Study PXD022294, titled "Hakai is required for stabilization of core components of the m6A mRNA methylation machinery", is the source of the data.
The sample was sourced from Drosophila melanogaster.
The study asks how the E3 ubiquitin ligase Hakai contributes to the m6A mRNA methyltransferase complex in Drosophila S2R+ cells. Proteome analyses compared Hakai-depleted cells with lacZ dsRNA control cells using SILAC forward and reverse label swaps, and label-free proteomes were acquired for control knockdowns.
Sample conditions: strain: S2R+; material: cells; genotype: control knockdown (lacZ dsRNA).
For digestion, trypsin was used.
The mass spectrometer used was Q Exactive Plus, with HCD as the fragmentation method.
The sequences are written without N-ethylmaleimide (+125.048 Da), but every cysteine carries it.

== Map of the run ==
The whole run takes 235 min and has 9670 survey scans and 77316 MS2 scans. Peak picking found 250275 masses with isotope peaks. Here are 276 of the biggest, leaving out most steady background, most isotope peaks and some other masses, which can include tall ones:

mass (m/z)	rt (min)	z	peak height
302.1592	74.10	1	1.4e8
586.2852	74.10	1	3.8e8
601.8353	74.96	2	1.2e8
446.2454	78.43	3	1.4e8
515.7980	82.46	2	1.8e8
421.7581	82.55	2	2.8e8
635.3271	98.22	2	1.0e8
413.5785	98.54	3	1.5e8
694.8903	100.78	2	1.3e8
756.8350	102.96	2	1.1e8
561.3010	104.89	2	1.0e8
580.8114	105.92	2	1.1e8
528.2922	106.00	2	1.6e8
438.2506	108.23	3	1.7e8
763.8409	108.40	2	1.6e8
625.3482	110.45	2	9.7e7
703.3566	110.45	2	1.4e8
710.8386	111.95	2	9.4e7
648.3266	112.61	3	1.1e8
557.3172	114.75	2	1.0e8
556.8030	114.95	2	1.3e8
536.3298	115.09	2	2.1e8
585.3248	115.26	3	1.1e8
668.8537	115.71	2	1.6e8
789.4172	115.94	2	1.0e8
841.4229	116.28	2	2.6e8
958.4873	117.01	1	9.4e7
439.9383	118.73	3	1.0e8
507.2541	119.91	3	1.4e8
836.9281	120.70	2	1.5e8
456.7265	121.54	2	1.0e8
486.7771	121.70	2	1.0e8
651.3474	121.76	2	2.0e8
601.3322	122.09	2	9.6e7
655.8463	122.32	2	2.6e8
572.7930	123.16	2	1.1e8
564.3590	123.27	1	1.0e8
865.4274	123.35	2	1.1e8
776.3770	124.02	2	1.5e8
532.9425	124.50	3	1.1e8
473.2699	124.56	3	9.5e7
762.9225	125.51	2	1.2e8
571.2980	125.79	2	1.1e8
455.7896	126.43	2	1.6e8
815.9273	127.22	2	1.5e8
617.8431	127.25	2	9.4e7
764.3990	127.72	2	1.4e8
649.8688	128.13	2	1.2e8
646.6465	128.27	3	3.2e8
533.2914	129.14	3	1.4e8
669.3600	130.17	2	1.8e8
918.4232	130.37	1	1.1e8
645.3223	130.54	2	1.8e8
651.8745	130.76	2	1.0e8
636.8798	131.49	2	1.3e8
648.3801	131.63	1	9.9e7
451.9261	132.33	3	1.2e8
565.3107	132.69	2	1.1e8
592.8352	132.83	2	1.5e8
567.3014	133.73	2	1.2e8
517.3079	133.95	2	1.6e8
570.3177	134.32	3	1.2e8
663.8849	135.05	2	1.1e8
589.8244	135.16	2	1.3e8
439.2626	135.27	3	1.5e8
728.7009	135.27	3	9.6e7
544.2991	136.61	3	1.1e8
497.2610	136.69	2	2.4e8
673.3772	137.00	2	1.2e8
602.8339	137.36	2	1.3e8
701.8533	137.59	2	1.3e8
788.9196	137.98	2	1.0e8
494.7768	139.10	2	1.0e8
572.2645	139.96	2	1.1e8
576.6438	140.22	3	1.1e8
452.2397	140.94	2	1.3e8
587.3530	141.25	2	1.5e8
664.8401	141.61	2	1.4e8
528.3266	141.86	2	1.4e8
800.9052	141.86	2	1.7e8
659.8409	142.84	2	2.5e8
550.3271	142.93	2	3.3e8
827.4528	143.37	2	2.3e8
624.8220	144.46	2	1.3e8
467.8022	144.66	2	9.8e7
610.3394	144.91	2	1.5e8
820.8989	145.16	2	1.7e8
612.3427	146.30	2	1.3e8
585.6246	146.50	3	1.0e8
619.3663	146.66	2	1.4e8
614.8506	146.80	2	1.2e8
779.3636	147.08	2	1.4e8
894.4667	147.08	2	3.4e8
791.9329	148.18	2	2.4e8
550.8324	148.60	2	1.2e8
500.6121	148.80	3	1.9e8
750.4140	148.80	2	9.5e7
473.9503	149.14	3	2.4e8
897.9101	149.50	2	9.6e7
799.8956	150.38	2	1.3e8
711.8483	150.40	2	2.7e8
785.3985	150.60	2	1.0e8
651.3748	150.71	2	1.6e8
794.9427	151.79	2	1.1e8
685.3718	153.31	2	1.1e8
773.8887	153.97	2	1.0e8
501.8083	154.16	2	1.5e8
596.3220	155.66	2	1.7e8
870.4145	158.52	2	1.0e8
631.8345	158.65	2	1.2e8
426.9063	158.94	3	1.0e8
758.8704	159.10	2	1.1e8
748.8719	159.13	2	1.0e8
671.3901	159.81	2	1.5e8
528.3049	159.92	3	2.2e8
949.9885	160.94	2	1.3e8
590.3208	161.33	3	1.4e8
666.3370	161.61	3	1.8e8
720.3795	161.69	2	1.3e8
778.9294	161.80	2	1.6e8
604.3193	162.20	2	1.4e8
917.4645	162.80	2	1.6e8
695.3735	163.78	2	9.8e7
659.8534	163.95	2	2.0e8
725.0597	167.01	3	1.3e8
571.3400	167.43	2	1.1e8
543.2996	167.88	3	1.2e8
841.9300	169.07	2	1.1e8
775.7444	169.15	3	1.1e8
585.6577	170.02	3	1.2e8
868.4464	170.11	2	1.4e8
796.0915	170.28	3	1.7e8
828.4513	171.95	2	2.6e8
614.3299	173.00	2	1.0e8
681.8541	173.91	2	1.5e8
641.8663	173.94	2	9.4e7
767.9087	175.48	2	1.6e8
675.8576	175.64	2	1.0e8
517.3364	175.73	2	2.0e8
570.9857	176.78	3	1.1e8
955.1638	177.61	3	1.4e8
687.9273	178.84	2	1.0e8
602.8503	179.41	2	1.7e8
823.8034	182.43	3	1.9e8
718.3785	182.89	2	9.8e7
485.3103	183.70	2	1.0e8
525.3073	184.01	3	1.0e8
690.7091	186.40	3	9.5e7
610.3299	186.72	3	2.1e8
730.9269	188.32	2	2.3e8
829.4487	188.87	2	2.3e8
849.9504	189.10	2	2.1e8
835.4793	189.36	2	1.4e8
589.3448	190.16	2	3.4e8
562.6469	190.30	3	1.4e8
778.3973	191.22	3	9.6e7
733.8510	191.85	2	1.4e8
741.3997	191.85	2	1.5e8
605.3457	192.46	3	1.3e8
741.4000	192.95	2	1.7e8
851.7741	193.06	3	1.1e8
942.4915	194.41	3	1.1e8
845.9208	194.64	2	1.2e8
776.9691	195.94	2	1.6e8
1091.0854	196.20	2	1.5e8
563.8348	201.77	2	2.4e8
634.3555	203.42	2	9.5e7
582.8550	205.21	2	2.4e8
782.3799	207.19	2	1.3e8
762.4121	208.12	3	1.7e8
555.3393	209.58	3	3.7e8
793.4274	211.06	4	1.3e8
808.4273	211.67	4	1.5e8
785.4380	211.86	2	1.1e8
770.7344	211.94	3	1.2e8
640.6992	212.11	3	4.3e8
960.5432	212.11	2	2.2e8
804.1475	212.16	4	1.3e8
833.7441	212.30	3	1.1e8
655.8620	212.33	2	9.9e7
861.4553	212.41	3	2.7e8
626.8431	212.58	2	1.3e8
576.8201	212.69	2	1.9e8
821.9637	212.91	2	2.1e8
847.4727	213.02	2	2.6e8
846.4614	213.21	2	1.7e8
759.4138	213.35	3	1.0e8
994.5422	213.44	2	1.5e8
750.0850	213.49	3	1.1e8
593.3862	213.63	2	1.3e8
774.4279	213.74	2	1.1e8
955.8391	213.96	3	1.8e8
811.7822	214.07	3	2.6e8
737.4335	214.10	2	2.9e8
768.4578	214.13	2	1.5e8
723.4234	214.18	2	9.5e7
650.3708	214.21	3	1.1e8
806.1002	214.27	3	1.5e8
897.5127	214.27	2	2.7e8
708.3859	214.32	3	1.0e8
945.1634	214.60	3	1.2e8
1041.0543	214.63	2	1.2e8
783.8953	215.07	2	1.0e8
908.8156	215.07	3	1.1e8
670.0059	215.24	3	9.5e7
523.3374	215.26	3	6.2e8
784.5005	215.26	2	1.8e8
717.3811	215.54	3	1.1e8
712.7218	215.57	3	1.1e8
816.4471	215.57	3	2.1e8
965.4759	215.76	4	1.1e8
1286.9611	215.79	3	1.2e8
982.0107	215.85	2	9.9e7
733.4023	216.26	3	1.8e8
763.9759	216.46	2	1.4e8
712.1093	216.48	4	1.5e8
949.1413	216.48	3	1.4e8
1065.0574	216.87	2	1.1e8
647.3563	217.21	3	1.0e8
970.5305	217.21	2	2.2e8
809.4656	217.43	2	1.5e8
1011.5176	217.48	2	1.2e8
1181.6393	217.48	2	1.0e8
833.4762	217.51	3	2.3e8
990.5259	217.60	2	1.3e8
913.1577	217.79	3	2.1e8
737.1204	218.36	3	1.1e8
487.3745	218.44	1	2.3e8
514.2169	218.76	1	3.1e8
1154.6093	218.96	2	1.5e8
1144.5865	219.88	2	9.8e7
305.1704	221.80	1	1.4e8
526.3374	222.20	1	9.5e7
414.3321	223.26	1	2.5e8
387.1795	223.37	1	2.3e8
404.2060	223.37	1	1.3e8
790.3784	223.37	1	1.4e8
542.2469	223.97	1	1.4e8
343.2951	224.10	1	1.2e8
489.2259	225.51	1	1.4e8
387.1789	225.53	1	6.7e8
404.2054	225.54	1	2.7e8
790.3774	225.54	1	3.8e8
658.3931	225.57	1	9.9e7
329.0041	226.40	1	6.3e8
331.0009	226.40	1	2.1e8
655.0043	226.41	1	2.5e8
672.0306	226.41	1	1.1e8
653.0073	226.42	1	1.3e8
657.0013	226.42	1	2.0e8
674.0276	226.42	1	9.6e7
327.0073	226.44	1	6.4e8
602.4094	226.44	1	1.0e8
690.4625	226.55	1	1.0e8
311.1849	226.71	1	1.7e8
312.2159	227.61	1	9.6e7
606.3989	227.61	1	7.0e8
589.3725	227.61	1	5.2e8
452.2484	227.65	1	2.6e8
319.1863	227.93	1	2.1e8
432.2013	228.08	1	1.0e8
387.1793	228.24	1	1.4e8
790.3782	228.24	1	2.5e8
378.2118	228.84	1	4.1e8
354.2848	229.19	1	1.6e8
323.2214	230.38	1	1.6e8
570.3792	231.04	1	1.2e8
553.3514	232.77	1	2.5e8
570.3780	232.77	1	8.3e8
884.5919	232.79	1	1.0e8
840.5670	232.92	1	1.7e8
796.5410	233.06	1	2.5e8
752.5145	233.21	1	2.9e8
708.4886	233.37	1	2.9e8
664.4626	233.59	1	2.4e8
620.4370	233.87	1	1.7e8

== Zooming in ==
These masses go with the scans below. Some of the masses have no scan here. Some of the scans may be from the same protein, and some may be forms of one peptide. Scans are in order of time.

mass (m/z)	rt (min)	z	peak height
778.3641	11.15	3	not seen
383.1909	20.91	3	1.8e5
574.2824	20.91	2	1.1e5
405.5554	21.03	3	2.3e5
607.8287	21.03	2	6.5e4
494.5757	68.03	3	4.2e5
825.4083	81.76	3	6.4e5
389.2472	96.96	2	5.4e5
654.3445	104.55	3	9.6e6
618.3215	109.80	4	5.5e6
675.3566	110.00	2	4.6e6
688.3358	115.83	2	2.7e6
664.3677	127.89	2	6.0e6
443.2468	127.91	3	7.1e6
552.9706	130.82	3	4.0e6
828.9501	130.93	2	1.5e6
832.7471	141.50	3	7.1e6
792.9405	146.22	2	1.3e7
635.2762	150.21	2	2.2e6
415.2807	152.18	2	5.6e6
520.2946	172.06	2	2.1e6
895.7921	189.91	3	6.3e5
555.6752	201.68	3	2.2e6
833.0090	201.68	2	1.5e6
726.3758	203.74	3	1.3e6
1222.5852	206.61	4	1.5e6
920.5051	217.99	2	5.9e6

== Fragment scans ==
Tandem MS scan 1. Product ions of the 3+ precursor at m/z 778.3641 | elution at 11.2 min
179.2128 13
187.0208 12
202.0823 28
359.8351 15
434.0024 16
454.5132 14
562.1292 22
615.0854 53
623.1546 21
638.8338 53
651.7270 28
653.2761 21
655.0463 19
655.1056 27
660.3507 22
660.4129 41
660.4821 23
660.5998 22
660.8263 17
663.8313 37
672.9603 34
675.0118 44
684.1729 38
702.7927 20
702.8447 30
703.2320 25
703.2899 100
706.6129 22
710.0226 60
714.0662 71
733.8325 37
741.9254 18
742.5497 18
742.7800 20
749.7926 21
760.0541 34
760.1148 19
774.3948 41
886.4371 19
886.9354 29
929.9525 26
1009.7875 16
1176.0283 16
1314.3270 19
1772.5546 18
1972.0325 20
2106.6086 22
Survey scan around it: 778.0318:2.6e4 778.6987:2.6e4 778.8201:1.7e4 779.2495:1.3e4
Call: no confident match

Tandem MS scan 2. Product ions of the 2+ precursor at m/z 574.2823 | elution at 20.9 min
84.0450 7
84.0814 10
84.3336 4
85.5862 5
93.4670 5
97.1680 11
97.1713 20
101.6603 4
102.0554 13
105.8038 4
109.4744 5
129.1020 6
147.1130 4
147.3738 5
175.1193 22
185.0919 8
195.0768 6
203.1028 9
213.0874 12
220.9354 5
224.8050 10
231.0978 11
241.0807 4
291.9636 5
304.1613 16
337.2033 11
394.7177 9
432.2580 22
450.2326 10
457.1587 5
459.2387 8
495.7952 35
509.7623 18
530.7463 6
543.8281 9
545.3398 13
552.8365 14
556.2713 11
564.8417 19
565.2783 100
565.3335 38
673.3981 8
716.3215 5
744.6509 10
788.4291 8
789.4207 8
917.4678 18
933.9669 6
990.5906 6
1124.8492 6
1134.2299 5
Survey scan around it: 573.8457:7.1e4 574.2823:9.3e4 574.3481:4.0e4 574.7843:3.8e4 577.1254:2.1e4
Call: ETEDQIKER [99%]
Interpreted peaks: Imm-E-H2O 84.05; Imm-K-NH3 84.08; a1 102.06; y1 175.12; a2 203.10; b2-H2O 213.09; b2 231.10; y2 304.16; y5^2 337.20; y6^2 394.72; y3 432.26; y7-H2O^2 450.23; b4-H2O 457.16; y7^2 459.24; y8^2 509.76; y4 545.34; precursor-H2O^2 565.28; y5 673.40; y6 788.43; y7 917.47

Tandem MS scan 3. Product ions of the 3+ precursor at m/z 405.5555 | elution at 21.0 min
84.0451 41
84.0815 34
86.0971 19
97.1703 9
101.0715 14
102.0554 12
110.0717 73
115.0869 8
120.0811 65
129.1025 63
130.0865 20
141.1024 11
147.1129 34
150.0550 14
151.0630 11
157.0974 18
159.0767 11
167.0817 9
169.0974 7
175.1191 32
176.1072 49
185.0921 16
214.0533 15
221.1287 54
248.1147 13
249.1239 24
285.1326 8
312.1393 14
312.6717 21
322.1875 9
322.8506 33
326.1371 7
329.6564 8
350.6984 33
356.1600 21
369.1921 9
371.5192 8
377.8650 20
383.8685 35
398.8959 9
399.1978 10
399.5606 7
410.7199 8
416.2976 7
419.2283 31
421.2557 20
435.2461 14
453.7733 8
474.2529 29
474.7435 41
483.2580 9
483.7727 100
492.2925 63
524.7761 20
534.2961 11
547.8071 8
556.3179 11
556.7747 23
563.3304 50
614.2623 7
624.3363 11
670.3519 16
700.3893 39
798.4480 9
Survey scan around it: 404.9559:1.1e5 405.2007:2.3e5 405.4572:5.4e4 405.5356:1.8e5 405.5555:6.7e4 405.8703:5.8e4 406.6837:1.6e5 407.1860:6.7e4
Call: FTPAKHEASVK [99%]
Interpreted peaks: Imm-E-H2O 84.05; Imm-K-NH3 84.08; Imm-E 102.06; Imm-H 110.07; Imm-F 120.08; y1-H2O 129.10; y1-NH3 130.09; y1 147.11; a2 221.13; b2 249.12; y9^3 322.85; y8^2 435.25; y9^2 483.77; y10^2 534.30; y6 670.35; y7 798.45

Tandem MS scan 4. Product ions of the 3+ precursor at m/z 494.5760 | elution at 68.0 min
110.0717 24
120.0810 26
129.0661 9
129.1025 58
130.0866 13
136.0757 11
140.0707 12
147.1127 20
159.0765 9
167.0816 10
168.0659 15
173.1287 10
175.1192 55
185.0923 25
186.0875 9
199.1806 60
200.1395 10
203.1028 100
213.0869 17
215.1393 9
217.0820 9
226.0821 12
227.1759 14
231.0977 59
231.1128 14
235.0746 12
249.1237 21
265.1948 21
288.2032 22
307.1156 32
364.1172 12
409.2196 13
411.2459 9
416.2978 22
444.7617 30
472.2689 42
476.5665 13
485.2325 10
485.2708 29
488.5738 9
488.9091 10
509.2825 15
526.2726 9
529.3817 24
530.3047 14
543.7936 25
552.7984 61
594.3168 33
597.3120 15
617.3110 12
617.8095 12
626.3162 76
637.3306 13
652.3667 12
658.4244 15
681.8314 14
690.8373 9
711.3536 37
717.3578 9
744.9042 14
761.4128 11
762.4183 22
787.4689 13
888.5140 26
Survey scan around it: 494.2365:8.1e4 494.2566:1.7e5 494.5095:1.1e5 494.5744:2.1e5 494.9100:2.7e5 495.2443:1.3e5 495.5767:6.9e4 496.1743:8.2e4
Call: unknown

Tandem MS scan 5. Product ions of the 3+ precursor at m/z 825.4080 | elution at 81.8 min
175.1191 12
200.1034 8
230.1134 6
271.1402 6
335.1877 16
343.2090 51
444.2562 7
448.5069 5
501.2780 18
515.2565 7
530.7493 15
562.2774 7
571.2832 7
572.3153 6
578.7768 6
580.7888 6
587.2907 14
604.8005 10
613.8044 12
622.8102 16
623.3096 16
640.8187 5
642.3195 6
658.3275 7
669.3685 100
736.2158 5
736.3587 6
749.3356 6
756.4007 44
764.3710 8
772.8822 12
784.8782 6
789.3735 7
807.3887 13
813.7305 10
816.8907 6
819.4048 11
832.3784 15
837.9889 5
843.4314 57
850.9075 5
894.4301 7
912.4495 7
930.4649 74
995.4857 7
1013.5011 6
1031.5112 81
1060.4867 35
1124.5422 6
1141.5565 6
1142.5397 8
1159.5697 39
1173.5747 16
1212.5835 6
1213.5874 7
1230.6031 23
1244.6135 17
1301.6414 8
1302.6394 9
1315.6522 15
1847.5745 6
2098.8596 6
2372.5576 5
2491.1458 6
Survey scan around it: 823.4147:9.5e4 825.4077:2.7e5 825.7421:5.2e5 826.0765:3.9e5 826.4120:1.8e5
Call: GSNKQSTEVELAAQTSSSPAGTPAR [99%]
Interpreted peaks: y1 175.12; int AQ 200.10; int QT 230.11; int AAQ 271.14; y7^2 335.19; y3 343.21; y4 444.26; y5 501.28; b5 515.26; b10^2 530.75; y12-H2O^2 571.28; y6 572.32; b11-NH3^2 578.78; b11^2 587.29; b12-H2O^2 613.80; b12^2 622.81; b12^2+i 623.31; y14-H2O^2 642.32; b13^2 658.33; y7 669.37; y8 756.40; b15-NH3^2 764.37; b15^2 772.88; b16-H2O^2 807.39; precursor-H2O^3 819.40; b8 832.38; y9 843.43; b17-H2O^2 850.91; b18-H2O^2 894.43; y10-H2O 912.45; y10 930.46; y11-H2O 1013.50; y11 1031.51; b10 1060.49; y12-H2O 1141.56; y12-NH3 1142.54; y12 1159.57; b11 1173.57; y13-NH3 1213.59; y13 1230.60; b12 1244.61; y14 1301.64; y14+i 1302.64; b13 1315.65

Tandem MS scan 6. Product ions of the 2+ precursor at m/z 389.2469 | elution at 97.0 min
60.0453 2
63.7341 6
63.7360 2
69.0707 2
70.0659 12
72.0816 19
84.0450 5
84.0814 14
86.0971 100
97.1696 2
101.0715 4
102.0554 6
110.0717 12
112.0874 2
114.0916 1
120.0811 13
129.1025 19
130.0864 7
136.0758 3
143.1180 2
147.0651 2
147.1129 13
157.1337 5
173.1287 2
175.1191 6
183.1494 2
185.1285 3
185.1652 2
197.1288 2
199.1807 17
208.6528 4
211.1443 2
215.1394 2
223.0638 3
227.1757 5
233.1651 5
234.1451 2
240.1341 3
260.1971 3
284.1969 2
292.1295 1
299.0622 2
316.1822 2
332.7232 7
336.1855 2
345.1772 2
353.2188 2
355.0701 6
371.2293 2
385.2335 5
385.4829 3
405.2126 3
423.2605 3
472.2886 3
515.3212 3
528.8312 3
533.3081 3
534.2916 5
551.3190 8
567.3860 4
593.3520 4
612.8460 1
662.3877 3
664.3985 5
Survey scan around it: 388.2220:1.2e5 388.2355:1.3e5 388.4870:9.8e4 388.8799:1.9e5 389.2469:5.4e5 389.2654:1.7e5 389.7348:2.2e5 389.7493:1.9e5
Call: LLGSLFK [70%]
Interpreted peaks: Imm-S 60.05; Imm-K-NH3 84.08; Imm-L/I 86.10; Imm-F 120.08; y1-H2O 129.10; y1-NH3 130.09; y1 147.11; a2 199.18; b2 227.18; b3 284.20; b4-H2O 353.22; b4 371.23; int GSLF 405.21; y5-H2O 533.31; y5-NH3 534.29; y5 551.32; y6 664.40

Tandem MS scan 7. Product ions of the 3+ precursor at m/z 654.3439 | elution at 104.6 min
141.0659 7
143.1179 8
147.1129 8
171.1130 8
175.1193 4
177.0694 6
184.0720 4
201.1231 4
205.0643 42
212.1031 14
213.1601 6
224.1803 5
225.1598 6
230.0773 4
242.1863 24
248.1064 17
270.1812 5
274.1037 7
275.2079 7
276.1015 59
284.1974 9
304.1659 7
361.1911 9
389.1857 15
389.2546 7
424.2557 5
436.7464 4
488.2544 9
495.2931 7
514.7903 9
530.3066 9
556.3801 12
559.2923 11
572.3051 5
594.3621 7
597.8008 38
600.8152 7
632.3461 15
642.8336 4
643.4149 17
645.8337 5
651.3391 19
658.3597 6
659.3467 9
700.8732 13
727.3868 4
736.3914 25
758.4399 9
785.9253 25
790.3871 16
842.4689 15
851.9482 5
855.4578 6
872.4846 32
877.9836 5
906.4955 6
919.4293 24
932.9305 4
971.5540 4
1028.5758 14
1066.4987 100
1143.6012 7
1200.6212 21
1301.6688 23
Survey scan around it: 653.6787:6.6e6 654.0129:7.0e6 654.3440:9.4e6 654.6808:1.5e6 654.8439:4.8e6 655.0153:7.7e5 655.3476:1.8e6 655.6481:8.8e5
Call: unidentified

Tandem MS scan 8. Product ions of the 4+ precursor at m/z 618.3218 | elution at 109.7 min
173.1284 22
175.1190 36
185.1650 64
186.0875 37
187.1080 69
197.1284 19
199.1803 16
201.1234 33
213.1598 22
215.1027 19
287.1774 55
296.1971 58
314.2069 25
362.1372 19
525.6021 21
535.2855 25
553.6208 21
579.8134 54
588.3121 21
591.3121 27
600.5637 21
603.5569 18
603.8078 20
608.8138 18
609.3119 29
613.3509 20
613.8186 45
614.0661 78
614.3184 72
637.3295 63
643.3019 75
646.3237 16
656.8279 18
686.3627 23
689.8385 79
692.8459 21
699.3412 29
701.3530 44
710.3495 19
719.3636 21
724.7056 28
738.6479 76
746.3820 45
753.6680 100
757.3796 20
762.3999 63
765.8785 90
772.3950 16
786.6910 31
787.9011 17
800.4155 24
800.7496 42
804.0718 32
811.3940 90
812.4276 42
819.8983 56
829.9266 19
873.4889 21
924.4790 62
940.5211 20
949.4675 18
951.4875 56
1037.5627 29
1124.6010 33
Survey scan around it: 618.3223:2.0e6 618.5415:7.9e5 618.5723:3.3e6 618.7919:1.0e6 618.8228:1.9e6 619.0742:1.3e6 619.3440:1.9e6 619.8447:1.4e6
Call: unassigned

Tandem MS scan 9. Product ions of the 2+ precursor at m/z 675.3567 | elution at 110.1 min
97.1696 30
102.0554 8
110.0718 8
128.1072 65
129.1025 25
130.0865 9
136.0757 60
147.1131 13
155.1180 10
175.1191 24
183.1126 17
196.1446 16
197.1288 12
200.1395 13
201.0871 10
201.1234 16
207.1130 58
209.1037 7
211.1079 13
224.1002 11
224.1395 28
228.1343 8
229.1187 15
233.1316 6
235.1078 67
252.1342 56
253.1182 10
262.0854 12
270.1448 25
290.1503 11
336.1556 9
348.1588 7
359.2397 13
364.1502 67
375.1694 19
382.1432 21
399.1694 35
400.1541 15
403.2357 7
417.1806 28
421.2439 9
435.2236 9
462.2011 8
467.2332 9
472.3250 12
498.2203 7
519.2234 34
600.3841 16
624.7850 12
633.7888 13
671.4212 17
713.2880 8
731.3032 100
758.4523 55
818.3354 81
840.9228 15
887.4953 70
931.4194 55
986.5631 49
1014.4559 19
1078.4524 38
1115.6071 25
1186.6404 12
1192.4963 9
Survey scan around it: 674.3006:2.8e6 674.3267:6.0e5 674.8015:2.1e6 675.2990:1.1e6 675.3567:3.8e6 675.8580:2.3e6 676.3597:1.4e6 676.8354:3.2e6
Call: YAEVESAQLAIR [99%]
Interpreted peaks: Imm-E 102.06; Imm-Y 136.08; y1 175.12; a2 207.11; b2 235.11; a3 336.16; y3 359.24; b3 364.15; y4 472.33; y5 600.38; y6 671.42; y7 758.45; y8 887.50; y9 986.56; y10 1115.61; y11 1186.64

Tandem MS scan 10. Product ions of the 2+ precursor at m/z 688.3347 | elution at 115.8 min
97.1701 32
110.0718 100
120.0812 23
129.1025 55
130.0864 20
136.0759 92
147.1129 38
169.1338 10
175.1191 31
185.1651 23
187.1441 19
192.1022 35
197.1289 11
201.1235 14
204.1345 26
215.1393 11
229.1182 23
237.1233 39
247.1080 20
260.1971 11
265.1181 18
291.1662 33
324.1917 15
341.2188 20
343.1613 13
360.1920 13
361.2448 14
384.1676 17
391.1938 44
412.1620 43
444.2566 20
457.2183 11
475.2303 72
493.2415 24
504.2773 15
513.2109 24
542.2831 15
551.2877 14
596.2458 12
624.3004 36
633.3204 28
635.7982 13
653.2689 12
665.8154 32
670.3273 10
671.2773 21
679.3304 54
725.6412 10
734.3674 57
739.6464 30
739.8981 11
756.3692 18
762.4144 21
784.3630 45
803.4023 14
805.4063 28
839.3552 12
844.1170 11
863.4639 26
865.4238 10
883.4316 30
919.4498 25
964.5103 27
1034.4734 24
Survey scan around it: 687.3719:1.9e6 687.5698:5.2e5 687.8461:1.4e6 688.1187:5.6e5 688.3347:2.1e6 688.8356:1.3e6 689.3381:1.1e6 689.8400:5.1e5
Call: not identified
Seems to contain ions of: QVIDNATEISER, charge 2, m/z 687.85; its peaks: y1 175.12; b3 341.22; y3 391.19; y4 504.28; y5 633.32; y6 734.37; y7 805.41; y8 919.45; y9 1034.47

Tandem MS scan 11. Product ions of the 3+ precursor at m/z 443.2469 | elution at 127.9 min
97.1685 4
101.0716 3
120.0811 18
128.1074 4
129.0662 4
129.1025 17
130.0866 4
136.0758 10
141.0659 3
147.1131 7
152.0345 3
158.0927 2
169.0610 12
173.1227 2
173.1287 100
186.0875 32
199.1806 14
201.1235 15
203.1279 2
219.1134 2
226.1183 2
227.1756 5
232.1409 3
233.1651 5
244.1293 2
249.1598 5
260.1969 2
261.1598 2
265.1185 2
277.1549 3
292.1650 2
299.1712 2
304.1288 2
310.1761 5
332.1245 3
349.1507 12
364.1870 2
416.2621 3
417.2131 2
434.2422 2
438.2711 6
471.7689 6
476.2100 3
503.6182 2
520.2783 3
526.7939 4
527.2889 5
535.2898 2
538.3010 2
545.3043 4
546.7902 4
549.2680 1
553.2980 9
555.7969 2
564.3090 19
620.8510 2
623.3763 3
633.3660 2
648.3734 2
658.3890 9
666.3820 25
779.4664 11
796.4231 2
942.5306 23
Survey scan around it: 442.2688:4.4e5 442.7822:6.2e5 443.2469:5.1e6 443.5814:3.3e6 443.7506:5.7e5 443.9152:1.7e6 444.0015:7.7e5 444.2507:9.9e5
Call: SLGQYILDKYK [99%]
Interpreted peaks: Imm-Q 101.07; y1-H2O 129.10; y1-NH3 130.09; Imm-Y 136.08; y1 147.11; int GQ-CO 158.09; a2 173.13; int GQ 186.09; int IL-CO 199.18; b2 201.12; int IL 227.18; int DK 244.13; y4^2 277.15; y2-H2O 292.17; int LGQ 299.17; y2 310.18; int GQY 349.15; y3 438.27; y7^2 471.77; int LDKY 520.28; y8-H2O^2 526.79; y8-NH3^2 527.29; y4-H2O 535.29; b5 549.27; y4 553.30; y9-NH3^2 555.80; y9^2 564.31; y10^2 620.85; y5-H2O 648.37; y5 666.38; y6 779.47; y7 942.53

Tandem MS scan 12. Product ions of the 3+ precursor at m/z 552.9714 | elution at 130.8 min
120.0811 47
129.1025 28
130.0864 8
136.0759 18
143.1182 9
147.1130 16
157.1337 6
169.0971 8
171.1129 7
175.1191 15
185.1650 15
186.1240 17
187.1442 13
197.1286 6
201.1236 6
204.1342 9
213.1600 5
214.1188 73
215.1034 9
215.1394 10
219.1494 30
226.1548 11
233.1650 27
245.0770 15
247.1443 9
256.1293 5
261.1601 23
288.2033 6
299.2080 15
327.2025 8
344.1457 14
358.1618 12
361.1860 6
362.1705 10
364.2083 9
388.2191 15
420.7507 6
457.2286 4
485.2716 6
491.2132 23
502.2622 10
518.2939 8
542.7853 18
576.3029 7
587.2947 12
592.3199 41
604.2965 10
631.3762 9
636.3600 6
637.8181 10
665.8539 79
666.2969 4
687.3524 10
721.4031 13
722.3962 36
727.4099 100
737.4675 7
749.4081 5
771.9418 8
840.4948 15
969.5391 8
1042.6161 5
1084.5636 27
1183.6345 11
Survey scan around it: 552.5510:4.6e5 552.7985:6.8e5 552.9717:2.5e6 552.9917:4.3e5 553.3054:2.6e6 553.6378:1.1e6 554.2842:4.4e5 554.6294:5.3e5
Call: GGVIFVDEIPKNPSGK [99%]
Interpreted peaks: Imm-F 120.08; y1-H2O 129.10; y1-NH3 130.09; y1 147.11; int VI-CO 185.17; a3 186.12; y2 204.13; int VI 213.16; b3 214.12; int VD 215.10; int FV-CO 219.15; int PK 226.15; int IF-CO 233.17; int DE 245.08; int FV 247.14; int IF 261.16; a4 299.21; b4 327.20; int VDE 344.15; int DEI 358.16; int FVD 362.17; y7^2 364.21; y4 388.22; y8^2 420.75; int VDEI 457.23; y9^2 485.27; int FVDE 491.21; y5 502.26; y10^2 542.79; y11^2 592.32; y12^2 665.85; y13^2 722.40; y7 727.41; y8 840.49; y9 969.54; y10 1084.56; y11 1183.63

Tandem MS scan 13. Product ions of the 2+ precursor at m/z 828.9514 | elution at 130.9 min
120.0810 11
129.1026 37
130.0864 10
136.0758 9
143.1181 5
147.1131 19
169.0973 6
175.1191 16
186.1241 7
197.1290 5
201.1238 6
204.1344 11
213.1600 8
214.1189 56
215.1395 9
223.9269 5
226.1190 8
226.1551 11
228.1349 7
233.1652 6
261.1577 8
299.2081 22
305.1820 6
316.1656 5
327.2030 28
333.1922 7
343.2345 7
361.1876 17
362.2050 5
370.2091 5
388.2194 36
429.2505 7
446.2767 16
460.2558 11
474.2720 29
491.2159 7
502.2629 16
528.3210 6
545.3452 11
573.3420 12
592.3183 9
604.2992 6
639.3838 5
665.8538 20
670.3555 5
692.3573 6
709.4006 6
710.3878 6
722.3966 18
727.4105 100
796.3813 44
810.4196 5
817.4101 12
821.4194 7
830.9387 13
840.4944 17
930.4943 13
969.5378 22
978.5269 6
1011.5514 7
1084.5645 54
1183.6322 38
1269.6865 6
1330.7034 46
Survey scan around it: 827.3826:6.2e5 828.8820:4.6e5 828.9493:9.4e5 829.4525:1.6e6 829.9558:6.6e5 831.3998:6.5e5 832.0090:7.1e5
The same neutral mass as scan 12, at another charge and at about the same time. Shared peaks include scan 12's y7, y8, y9, y10, y11, y11^2, y12^2 and y13^2.
Call: GGVIFVDEIPKNPSGK [99%]
Interpreted peaks: Imm-F 120.08; y1-H2O 129.10; y1-NH3 130.09; y1 147.11; a3 186.12; y2 204.13; int VI 213.16; b3 214.12; int PK 226.16; int IF-CO 233.17; int IF 261.16; a4 299.21; b4 327.20; y4-H2O 370.21; y4 388.22; a5 446.28; b5 474.27; int FVDE 491.22; y5 502.26; a6 545.35; b6 573.34; y11^2 592.32; y12^2 665.85; b7-H2O 670.36; y7-H2O 709.40; y7-NH3 710.39; y13^2 722.40; y7 727.41; b8 817.41; y8 840.49; b9 930.49; y9 969.54; y10 1084.56; y11 1183.63; b12 1269.69; y12 1330.70

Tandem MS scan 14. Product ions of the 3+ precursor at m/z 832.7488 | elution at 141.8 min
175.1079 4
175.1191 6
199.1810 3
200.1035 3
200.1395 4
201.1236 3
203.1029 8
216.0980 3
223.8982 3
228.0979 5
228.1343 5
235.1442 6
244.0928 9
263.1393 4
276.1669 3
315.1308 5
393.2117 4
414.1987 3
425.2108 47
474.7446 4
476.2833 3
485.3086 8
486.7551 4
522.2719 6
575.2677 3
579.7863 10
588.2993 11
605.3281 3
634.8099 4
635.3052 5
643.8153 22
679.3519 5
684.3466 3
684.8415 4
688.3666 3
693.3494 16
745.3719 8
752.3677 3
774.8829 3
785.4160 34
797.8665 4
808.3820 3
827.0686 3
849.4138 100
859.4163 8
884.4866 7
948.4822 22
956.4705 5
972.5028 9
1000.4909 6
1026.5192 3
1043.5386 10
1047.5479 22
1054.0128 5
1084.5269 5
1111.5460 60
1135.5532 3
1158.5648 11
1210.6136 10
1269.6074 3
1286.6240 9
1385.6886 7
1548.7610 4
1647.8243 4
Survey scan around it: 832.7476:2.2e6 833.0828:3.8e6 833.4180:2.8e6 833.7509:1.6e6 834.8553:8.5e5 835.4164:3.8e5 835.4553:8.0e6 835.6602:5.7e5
Call: no confident match

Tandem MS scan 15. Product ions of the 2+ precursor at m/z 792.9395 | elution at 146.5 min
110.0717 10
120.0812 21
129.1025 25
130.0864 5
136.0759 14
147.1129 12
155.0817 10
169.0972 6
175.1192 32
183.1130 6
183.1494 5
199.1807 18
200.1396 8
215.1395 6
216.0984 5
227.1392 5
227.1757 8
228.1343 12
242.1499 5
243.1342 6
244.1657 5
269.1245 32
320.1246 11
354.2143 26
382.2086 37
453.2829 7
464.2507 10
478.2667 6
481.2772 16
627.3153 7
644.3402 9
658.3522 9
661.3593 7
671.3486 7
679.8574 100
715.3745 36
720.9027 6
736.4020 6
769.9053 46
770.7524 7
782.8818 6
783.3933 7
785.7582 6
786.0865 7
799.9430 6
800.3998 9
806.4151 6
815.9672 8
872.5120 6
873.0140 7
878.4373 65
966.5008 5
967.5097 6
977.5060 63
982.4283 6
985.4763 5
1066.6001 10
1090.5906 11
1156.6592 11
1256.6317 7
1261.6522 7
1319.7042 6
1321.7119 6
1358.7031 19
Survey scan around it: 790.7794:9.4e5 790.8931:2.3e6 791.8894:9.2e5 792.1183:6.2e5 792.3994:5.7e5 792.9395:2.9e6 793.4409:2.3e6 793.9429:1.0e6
Call: LLPGNIVYGGPVTER [99%]
Interpreted peaks: Imm-Y 136.08; int PG 155.08; y1 175.12; a2 199.18; int NI-CO 200.14; b2 227.18; int NI 228.13; int PGN 269.12; int LPGN 382.21; b5-NH3 478.27; int PGNIV 481.28; int PGNIVY 644.34; y6 658.35; y13-NH3^2 671.35; y13^2 679.86; y7 715.37; y14^2 736.40; y8 878.44; y9 977.51; y10 1090.59; y12 1261.65; y13 1358.70

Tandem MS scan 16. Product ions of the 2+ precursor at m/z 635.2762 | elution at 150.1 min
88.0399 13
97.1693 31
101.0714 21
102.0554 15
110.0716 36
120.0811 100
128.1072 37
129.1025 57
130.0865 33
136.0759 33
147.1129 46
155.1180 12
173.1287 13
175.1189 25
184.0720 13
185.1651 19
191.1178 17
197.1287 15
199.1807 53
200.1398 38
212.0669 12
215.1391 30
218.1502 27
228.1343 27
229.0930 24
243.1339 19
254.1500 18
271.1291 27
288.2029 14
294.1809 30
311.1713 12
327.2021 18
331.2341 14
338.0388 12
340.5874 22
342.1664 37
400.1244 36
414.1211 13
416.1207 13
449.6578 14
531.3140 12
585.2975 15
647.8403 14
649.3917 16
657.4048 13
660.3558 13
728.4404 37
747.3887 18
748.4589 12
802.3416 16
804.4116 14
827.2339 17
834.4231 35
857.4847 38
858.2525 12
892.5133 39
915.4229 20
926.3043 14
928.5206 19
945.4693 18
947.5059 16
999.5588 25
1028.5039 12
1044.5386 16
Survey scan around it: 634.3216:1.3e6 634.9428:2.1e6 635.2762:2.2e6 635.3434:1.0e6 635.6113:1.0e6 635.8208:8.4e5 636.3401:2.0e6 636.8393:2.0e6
Call: none found

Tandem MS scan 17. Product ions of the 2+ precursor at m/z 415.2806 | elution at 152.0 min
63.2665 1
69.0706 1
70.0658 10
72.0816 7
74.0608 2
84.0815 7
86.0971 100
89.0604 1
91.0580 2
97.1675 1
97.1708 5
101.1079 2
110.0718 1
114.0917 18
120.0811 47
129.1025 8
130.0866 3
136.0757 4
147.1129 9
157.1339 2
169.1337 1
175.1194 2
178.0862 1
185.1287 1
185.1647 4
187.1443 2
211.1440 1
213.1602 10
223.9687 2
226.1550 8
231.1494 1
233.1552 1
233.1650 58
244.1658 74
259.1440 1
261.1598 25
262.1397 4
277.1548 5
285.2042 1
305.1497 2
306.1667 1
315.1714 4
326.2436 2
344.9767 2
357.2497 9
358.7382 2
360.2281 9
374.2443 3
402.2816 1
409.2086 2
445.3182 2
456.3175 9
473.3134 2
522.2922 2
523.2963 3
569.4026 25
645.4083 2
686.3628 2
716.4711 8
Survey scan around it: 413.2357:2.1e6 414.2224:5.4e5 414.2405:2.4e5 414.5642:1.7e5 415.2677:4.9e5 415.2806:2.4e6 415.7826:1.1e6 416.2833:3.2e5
Call: LFIVIPK [99%]
Interpreted peaks: Imm-P 70.07; Imm-V 72.08; Imm-K-NH3 84.08; Imm-L/I 86.10; Imm-K 101.11; Imm-F 120.08; y1-H2O 129.10; y1-NH3 130.09; y1 147.11; int IV-CO 185.16; int IP 211.14; int IV 213.16; y2-H2O 226.16; a2 233.17; y2 244.17; b2 261.16; y5^2 285.20; int IVI 326.24; y3 357.25; y6^2 358.74; int FIV 360.23; b3 374.24; a4 445.32; y4 456.32; b4 473.31; y5 569.40; y6 716.47

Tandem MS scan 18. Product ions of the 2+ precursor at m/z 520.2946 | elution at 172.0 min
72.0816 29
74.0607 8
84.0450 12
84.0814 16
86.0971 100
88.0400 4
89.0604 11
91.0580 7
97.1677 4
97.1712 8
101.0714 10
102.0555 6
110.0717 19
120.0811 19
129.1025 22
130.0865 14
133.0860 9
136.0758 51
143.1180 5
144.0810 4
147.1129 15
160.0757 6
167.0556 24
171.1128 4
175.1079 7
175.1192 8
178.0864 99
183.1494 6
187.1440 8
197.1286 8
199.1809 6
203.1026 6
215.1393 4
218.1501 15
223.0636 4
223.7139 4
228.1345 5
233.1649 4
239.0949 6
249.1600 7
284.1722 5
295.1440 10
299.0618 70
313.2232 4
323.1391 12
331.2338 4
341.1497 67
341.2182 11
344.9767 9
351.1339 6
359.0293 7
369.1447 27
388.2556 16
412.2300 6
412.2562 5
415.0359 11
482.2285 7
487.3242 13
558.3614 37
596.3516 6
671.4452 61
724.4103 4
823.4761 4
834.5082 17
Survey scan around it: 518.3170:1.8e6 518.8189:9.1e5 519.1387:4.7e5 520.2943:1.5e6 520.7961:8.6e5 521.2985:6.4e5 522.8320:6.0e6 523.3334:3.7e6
Call: not identified

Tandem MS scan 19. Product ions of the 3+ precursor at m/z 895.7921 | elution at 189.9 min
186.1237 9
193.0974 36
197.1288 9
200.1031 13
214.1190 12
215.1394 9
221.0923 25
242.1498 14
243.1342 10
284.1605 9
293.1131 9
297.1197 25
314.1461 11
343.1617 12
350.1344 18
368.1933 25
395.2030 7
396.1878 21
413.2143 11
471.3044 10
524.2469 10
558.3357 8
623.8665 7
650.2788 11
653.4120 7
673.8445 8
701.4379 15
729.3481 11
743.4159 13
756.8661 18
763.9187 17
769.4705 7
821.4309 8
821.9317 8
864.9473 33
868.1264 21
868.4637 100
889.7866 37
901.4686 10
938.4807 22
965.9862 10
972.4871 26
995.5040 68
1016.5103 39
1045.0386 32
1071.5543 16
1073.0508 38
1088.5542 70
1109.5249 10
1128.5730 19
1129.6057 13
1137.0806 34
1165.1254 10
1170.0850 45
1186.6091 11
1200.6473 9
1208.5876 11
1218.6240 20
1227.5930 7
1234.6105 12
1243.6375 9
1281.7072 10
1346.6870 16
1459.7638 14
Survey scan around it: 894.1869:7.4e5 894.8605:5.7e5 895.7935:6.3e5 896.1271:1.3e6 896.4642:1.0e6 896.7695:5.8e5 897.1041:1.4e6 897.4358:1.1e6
Call: QANVQLTENEVIQFVNDNASPAKR [99%]
Interpreted peaks: b2 200.10; b3-NH3 297.12; b3 314.15; int NEV 343.16; b4-H2O 395.20; b4-NH3 396.19; b4 413.21; y4 471.30; b5-NH3 524.25; y5 558.34; y12^2 673.84; y7 743.42; precursor-H2O^3 889.79; y16^2 901.47; y17^2 965.99; y9 972.49; y18^2 1016.51; y10 1071.55; y19^2 1073.05; b10-H2O 1109.52; y20-NH3^2 1128.57; y20^2 1137.08; y21^2 1186.61; b11-H2O 1208.59; y11 1218.62; y22^2 1243.64; y12 1346.69; y13 1459.76

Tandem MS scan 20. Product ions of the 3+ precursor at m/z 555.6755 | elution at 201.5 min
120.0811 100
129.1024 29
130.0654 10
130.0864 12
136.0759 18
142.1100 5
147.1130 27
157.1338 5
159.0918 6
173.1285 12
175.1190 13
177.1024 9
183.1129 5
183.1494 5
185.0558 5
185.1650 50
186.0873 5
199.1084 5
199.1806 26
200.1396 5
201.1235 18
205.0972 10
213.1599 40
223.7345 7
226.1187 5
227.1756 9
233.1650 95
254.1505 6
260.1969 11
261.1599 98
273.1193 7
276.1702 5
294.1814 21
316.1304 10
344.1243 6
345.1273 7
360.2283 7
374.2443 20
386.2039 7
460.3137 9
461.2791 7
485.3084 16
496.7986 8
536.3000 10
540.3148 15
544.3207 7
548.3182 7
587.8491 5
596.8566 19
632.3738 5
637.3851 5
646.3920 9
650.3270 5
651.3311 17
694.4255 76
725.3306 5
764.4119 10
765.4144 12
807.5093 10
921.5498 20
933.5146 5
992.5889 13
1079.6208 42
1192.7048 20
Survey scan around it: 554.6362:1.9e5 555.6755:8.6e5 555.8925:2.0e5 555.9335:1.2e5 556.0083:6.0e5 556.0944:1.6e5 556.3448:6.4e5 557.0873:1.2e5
Call: LFIVLSANLPHSILK [99%]
Interpreted peaks: Imm-F 120.08; y1-H2O 129.10; y1-NH3 130.09; y1 147.11; int LS-CO 173.13; int LS-H2O 183.11; int IV-CO 185.17; int AN 186.09; int IL-CO 199.18; int LS 201.12; int IV 213.16; int IL 227.18; a2 233.17; y2 260.20; b2 261.16; int SAN 273.12; int FIV 360.23; b3 374.24; int LSAN 386.20; y4 460.31; y8^2 461.28; y9^2 496.80; y10^2 540.31; int PHSIL 548.32; y11-H2O^2 587.85; y11^2 596.86; y12-H2O^2 637.39; y12^2 646.39; y6 694.43; y7 807.51; y8 921.55; y9 992.59; y10 1079.62; y11 1192.70

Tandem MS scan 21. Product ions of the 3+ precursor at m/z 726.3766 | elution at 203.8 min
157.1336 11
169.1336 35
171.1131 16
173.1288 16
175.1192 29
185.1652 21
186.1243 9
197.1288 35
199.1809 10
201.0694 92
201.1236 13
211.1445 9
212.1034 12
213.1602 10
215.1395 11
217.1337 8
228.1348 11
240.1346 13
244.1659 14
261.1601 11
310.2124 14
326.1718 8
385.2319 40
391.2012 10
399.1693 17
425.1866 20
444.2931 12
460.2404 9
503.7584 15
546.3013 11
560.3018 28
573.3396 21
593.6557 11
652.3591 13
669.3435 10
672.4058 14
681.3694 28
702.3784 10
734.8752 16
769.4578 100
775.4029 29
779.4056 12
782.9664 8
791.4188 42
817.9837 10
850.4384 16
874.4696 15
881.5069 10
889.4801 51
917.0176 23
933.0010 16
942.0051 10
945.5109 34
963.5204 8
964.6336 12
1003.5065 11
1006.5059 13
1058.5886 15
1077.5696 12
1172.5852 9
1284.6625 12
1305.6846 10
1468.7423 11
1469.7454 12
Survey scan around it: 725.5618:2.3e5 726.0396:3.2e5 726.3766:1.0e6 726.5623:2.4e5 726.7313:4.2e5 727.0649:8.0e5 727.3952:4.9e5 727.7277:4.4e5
Call: GLCPVIYDINLAYRPTDK at M+1 [99%]
Interpreted peaks: b2 171.11; int PVI 310.21; b3 399.17; int CPV 425.19; y4 460.24; y16^3 669.34; y12^2 734.88; y6 779.41; y13^2 791.42; y7 850.44; y15^2 889.48; y8-H2O 945.51; y8 963.52; y16^2 1003.51; b17-H2O^2 1006.51; y9 1077.57; y11 1305.68; y12 1468.74; y12+i 1469.75

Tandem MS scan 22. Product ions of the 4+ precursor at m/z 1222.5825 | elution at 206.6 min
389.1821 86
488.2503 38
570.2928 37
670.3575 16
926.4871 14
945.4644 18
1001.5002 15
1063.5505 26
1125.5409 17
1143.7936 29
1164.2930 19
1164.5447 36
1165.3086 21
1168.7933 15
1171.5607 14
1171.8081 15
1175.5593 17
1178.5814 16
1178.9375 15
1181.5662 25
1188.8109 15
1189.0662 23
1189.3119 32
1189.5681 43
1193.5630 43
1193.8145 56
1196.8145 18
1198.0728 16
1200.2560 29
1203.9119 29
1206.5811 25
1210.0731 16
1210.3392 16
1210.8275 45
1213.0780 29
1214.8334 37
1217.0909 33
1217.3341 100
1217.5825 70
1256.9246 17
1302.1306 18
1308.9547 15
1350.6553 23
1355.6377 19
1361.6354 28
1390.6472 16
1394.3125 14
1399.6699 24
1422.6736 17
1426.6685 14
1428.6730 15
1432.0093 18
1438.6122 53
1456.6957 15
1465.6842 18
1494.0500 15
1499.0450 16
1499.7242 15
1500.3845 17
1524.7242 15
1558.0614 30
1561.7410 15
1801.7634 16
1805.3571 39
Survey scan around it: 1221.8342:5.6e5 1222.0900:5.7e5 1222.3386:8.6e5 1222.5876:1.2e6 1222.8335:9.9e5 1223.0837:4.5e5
Call: unknown

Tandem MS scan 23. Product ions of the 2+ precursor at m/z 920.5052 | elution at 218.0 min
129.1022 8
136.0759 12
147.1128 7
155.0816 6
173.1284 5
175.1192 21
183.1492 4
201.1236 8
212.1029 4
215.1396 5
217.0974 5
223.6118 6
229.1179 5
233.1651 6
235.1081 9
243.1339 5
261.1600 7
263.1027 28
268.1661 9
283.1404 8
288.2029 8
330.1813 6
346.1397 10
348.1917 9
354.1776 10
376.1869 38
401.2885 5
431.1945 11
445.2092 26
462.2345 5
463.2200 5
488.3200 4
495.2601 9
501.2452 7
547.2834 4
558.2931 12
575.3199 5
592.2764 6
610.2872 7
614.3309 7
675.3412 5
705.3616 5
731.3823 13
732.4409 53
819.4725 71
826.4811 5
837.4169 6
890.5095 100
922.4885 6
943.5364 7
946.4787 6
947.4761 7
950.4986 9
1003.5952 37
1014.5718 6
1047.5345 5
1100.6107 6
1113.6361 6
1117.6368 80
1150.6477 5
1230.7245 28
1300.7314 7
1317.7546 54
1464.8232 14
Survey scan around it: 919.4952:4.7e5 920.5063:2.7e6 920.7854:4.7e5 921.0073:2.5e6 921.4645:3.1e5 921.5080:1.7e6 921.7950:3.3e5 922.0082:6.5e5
Call: FDLFSLNLASPFSLLR [99%]
Interpreted peaks: int SL-CO 173.13; y1 175.12; int SL 201.12; int DL 229.12; int LF-CO 233.17; a2 235.11; int LF 261.16; b2 263.10; y2 288.20; a3 348.19; b3 376.19; y3 401.29; int FSLN 462.23; int DLFS 463.22; y4 488.32; b5-H2O 592.28; b5 610.29; b6-H2O 705.36; y6 732.44; y7 819.47; b7 837.42; y8 890.51; b8 950.50; y9 1003.60; y10-NH3 1100.61; y10 1117.64; y11 1230.72; y12-NH3 1300.73; y12 1317.75; y13 1464.82

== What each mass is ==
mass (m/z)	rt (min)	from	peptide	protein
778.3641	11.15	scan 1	unknown	-
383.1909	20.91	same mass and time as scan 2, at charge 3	ETEDQIKER	Luciferin 4-monooxygenase (Q9VCC6)
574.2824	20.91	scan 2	ETEDQIKER	Luciferin 4-monooxygenase (Q9VCC6)
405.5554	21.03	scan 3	FTPAKHEASVK	Agpat3
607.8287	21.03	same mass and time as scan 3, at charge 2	FTPAKHEASVK	Agpat3
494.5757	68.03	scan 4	unknown	-
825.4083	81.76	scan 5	GSNKQSTEVELAAQTSSSPAGTPAR	kuk-RB
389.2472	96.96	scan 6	LLGSLFK (uncertain)	-
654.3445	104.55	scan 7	unknown	-
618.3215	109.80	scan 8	unknown	-
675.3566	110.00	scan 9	YAEVESAQLAIR	RE70333p (Q9VZE4)
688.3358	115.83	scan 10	unknown	-
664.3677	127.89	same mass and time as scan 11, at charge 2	SLGQYILDKYK	Luciferin 4-monooxygenase (Q9VCC6)
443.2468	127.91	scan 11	SLGQYILDKYK	Luciferin 4-monooxygenase (Q9VCC6)
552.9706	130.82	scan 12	GGVIFVDEIPKNPSGK	Luciferin 4-monooxygenase (Q9VCC6)
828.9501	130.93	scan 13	GGVIFVDEIPKNPSGK	Luciferin 4-monooxygenase (Q9VCC6)
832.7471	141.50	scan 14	unknown	-
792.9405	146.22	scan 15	LLPGNIVYGGPVTER	Luciferin 4-monooxygenase (Q9VCC6)
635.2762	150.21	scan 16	unknown	-
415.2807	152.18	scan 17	LFIVIPK	RE70333p (Q9VZE4)
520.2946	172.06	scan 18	unknown	-
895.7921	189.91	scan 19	QANVQLTENEVIQFVNDNASPAKR	Luciferin 4-monooxygenase (Q9VCC6)
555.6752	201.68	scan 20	LFIVLSANLPHSILK	RE70333p (Q9VZE4)
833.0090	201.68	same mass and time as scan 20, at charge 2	LFIVLSANLPHSILK	RE70333p (Q9VZE4)
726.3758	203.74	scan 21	GLCPVIYDINLAYRPTDK at M+1	Agpat3
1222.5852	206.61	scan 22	unknown	-
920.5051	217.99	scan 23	FDLFSLNLASPFSLLR	kuk-RB

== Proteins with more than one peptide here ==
- Scans 2, 11, 12, 13, 15 and 19: 5 peptides of Luciferin 4-monooxygenase (Dmel\CG6178, Q9VCC6). These scans cover residues 5-19, 26-36, 321-329, 486-509 and 512-527 of its 544 residues.
- Scans 3 and 21: 2 peptides of 1-Acylglycerol-3-phosphate O-acyltransferase 3, isoform E (Agpat3, D5AEK7). These scans cover residues 193-203 and 233-250 of its 397 residues.
- Scans 5 and 23: 2 peptides of MIP15309p (kuk-RB, D3DML4). These scans cover residues 362-386 and 483-498 of its 608 residues.
- Scans 9, 17 and 20: 3 peptides of RE70333p (cg1316, Q9VZE4). These scans cover residues 125-131, 384-398 and 423-434 of its 470 residues.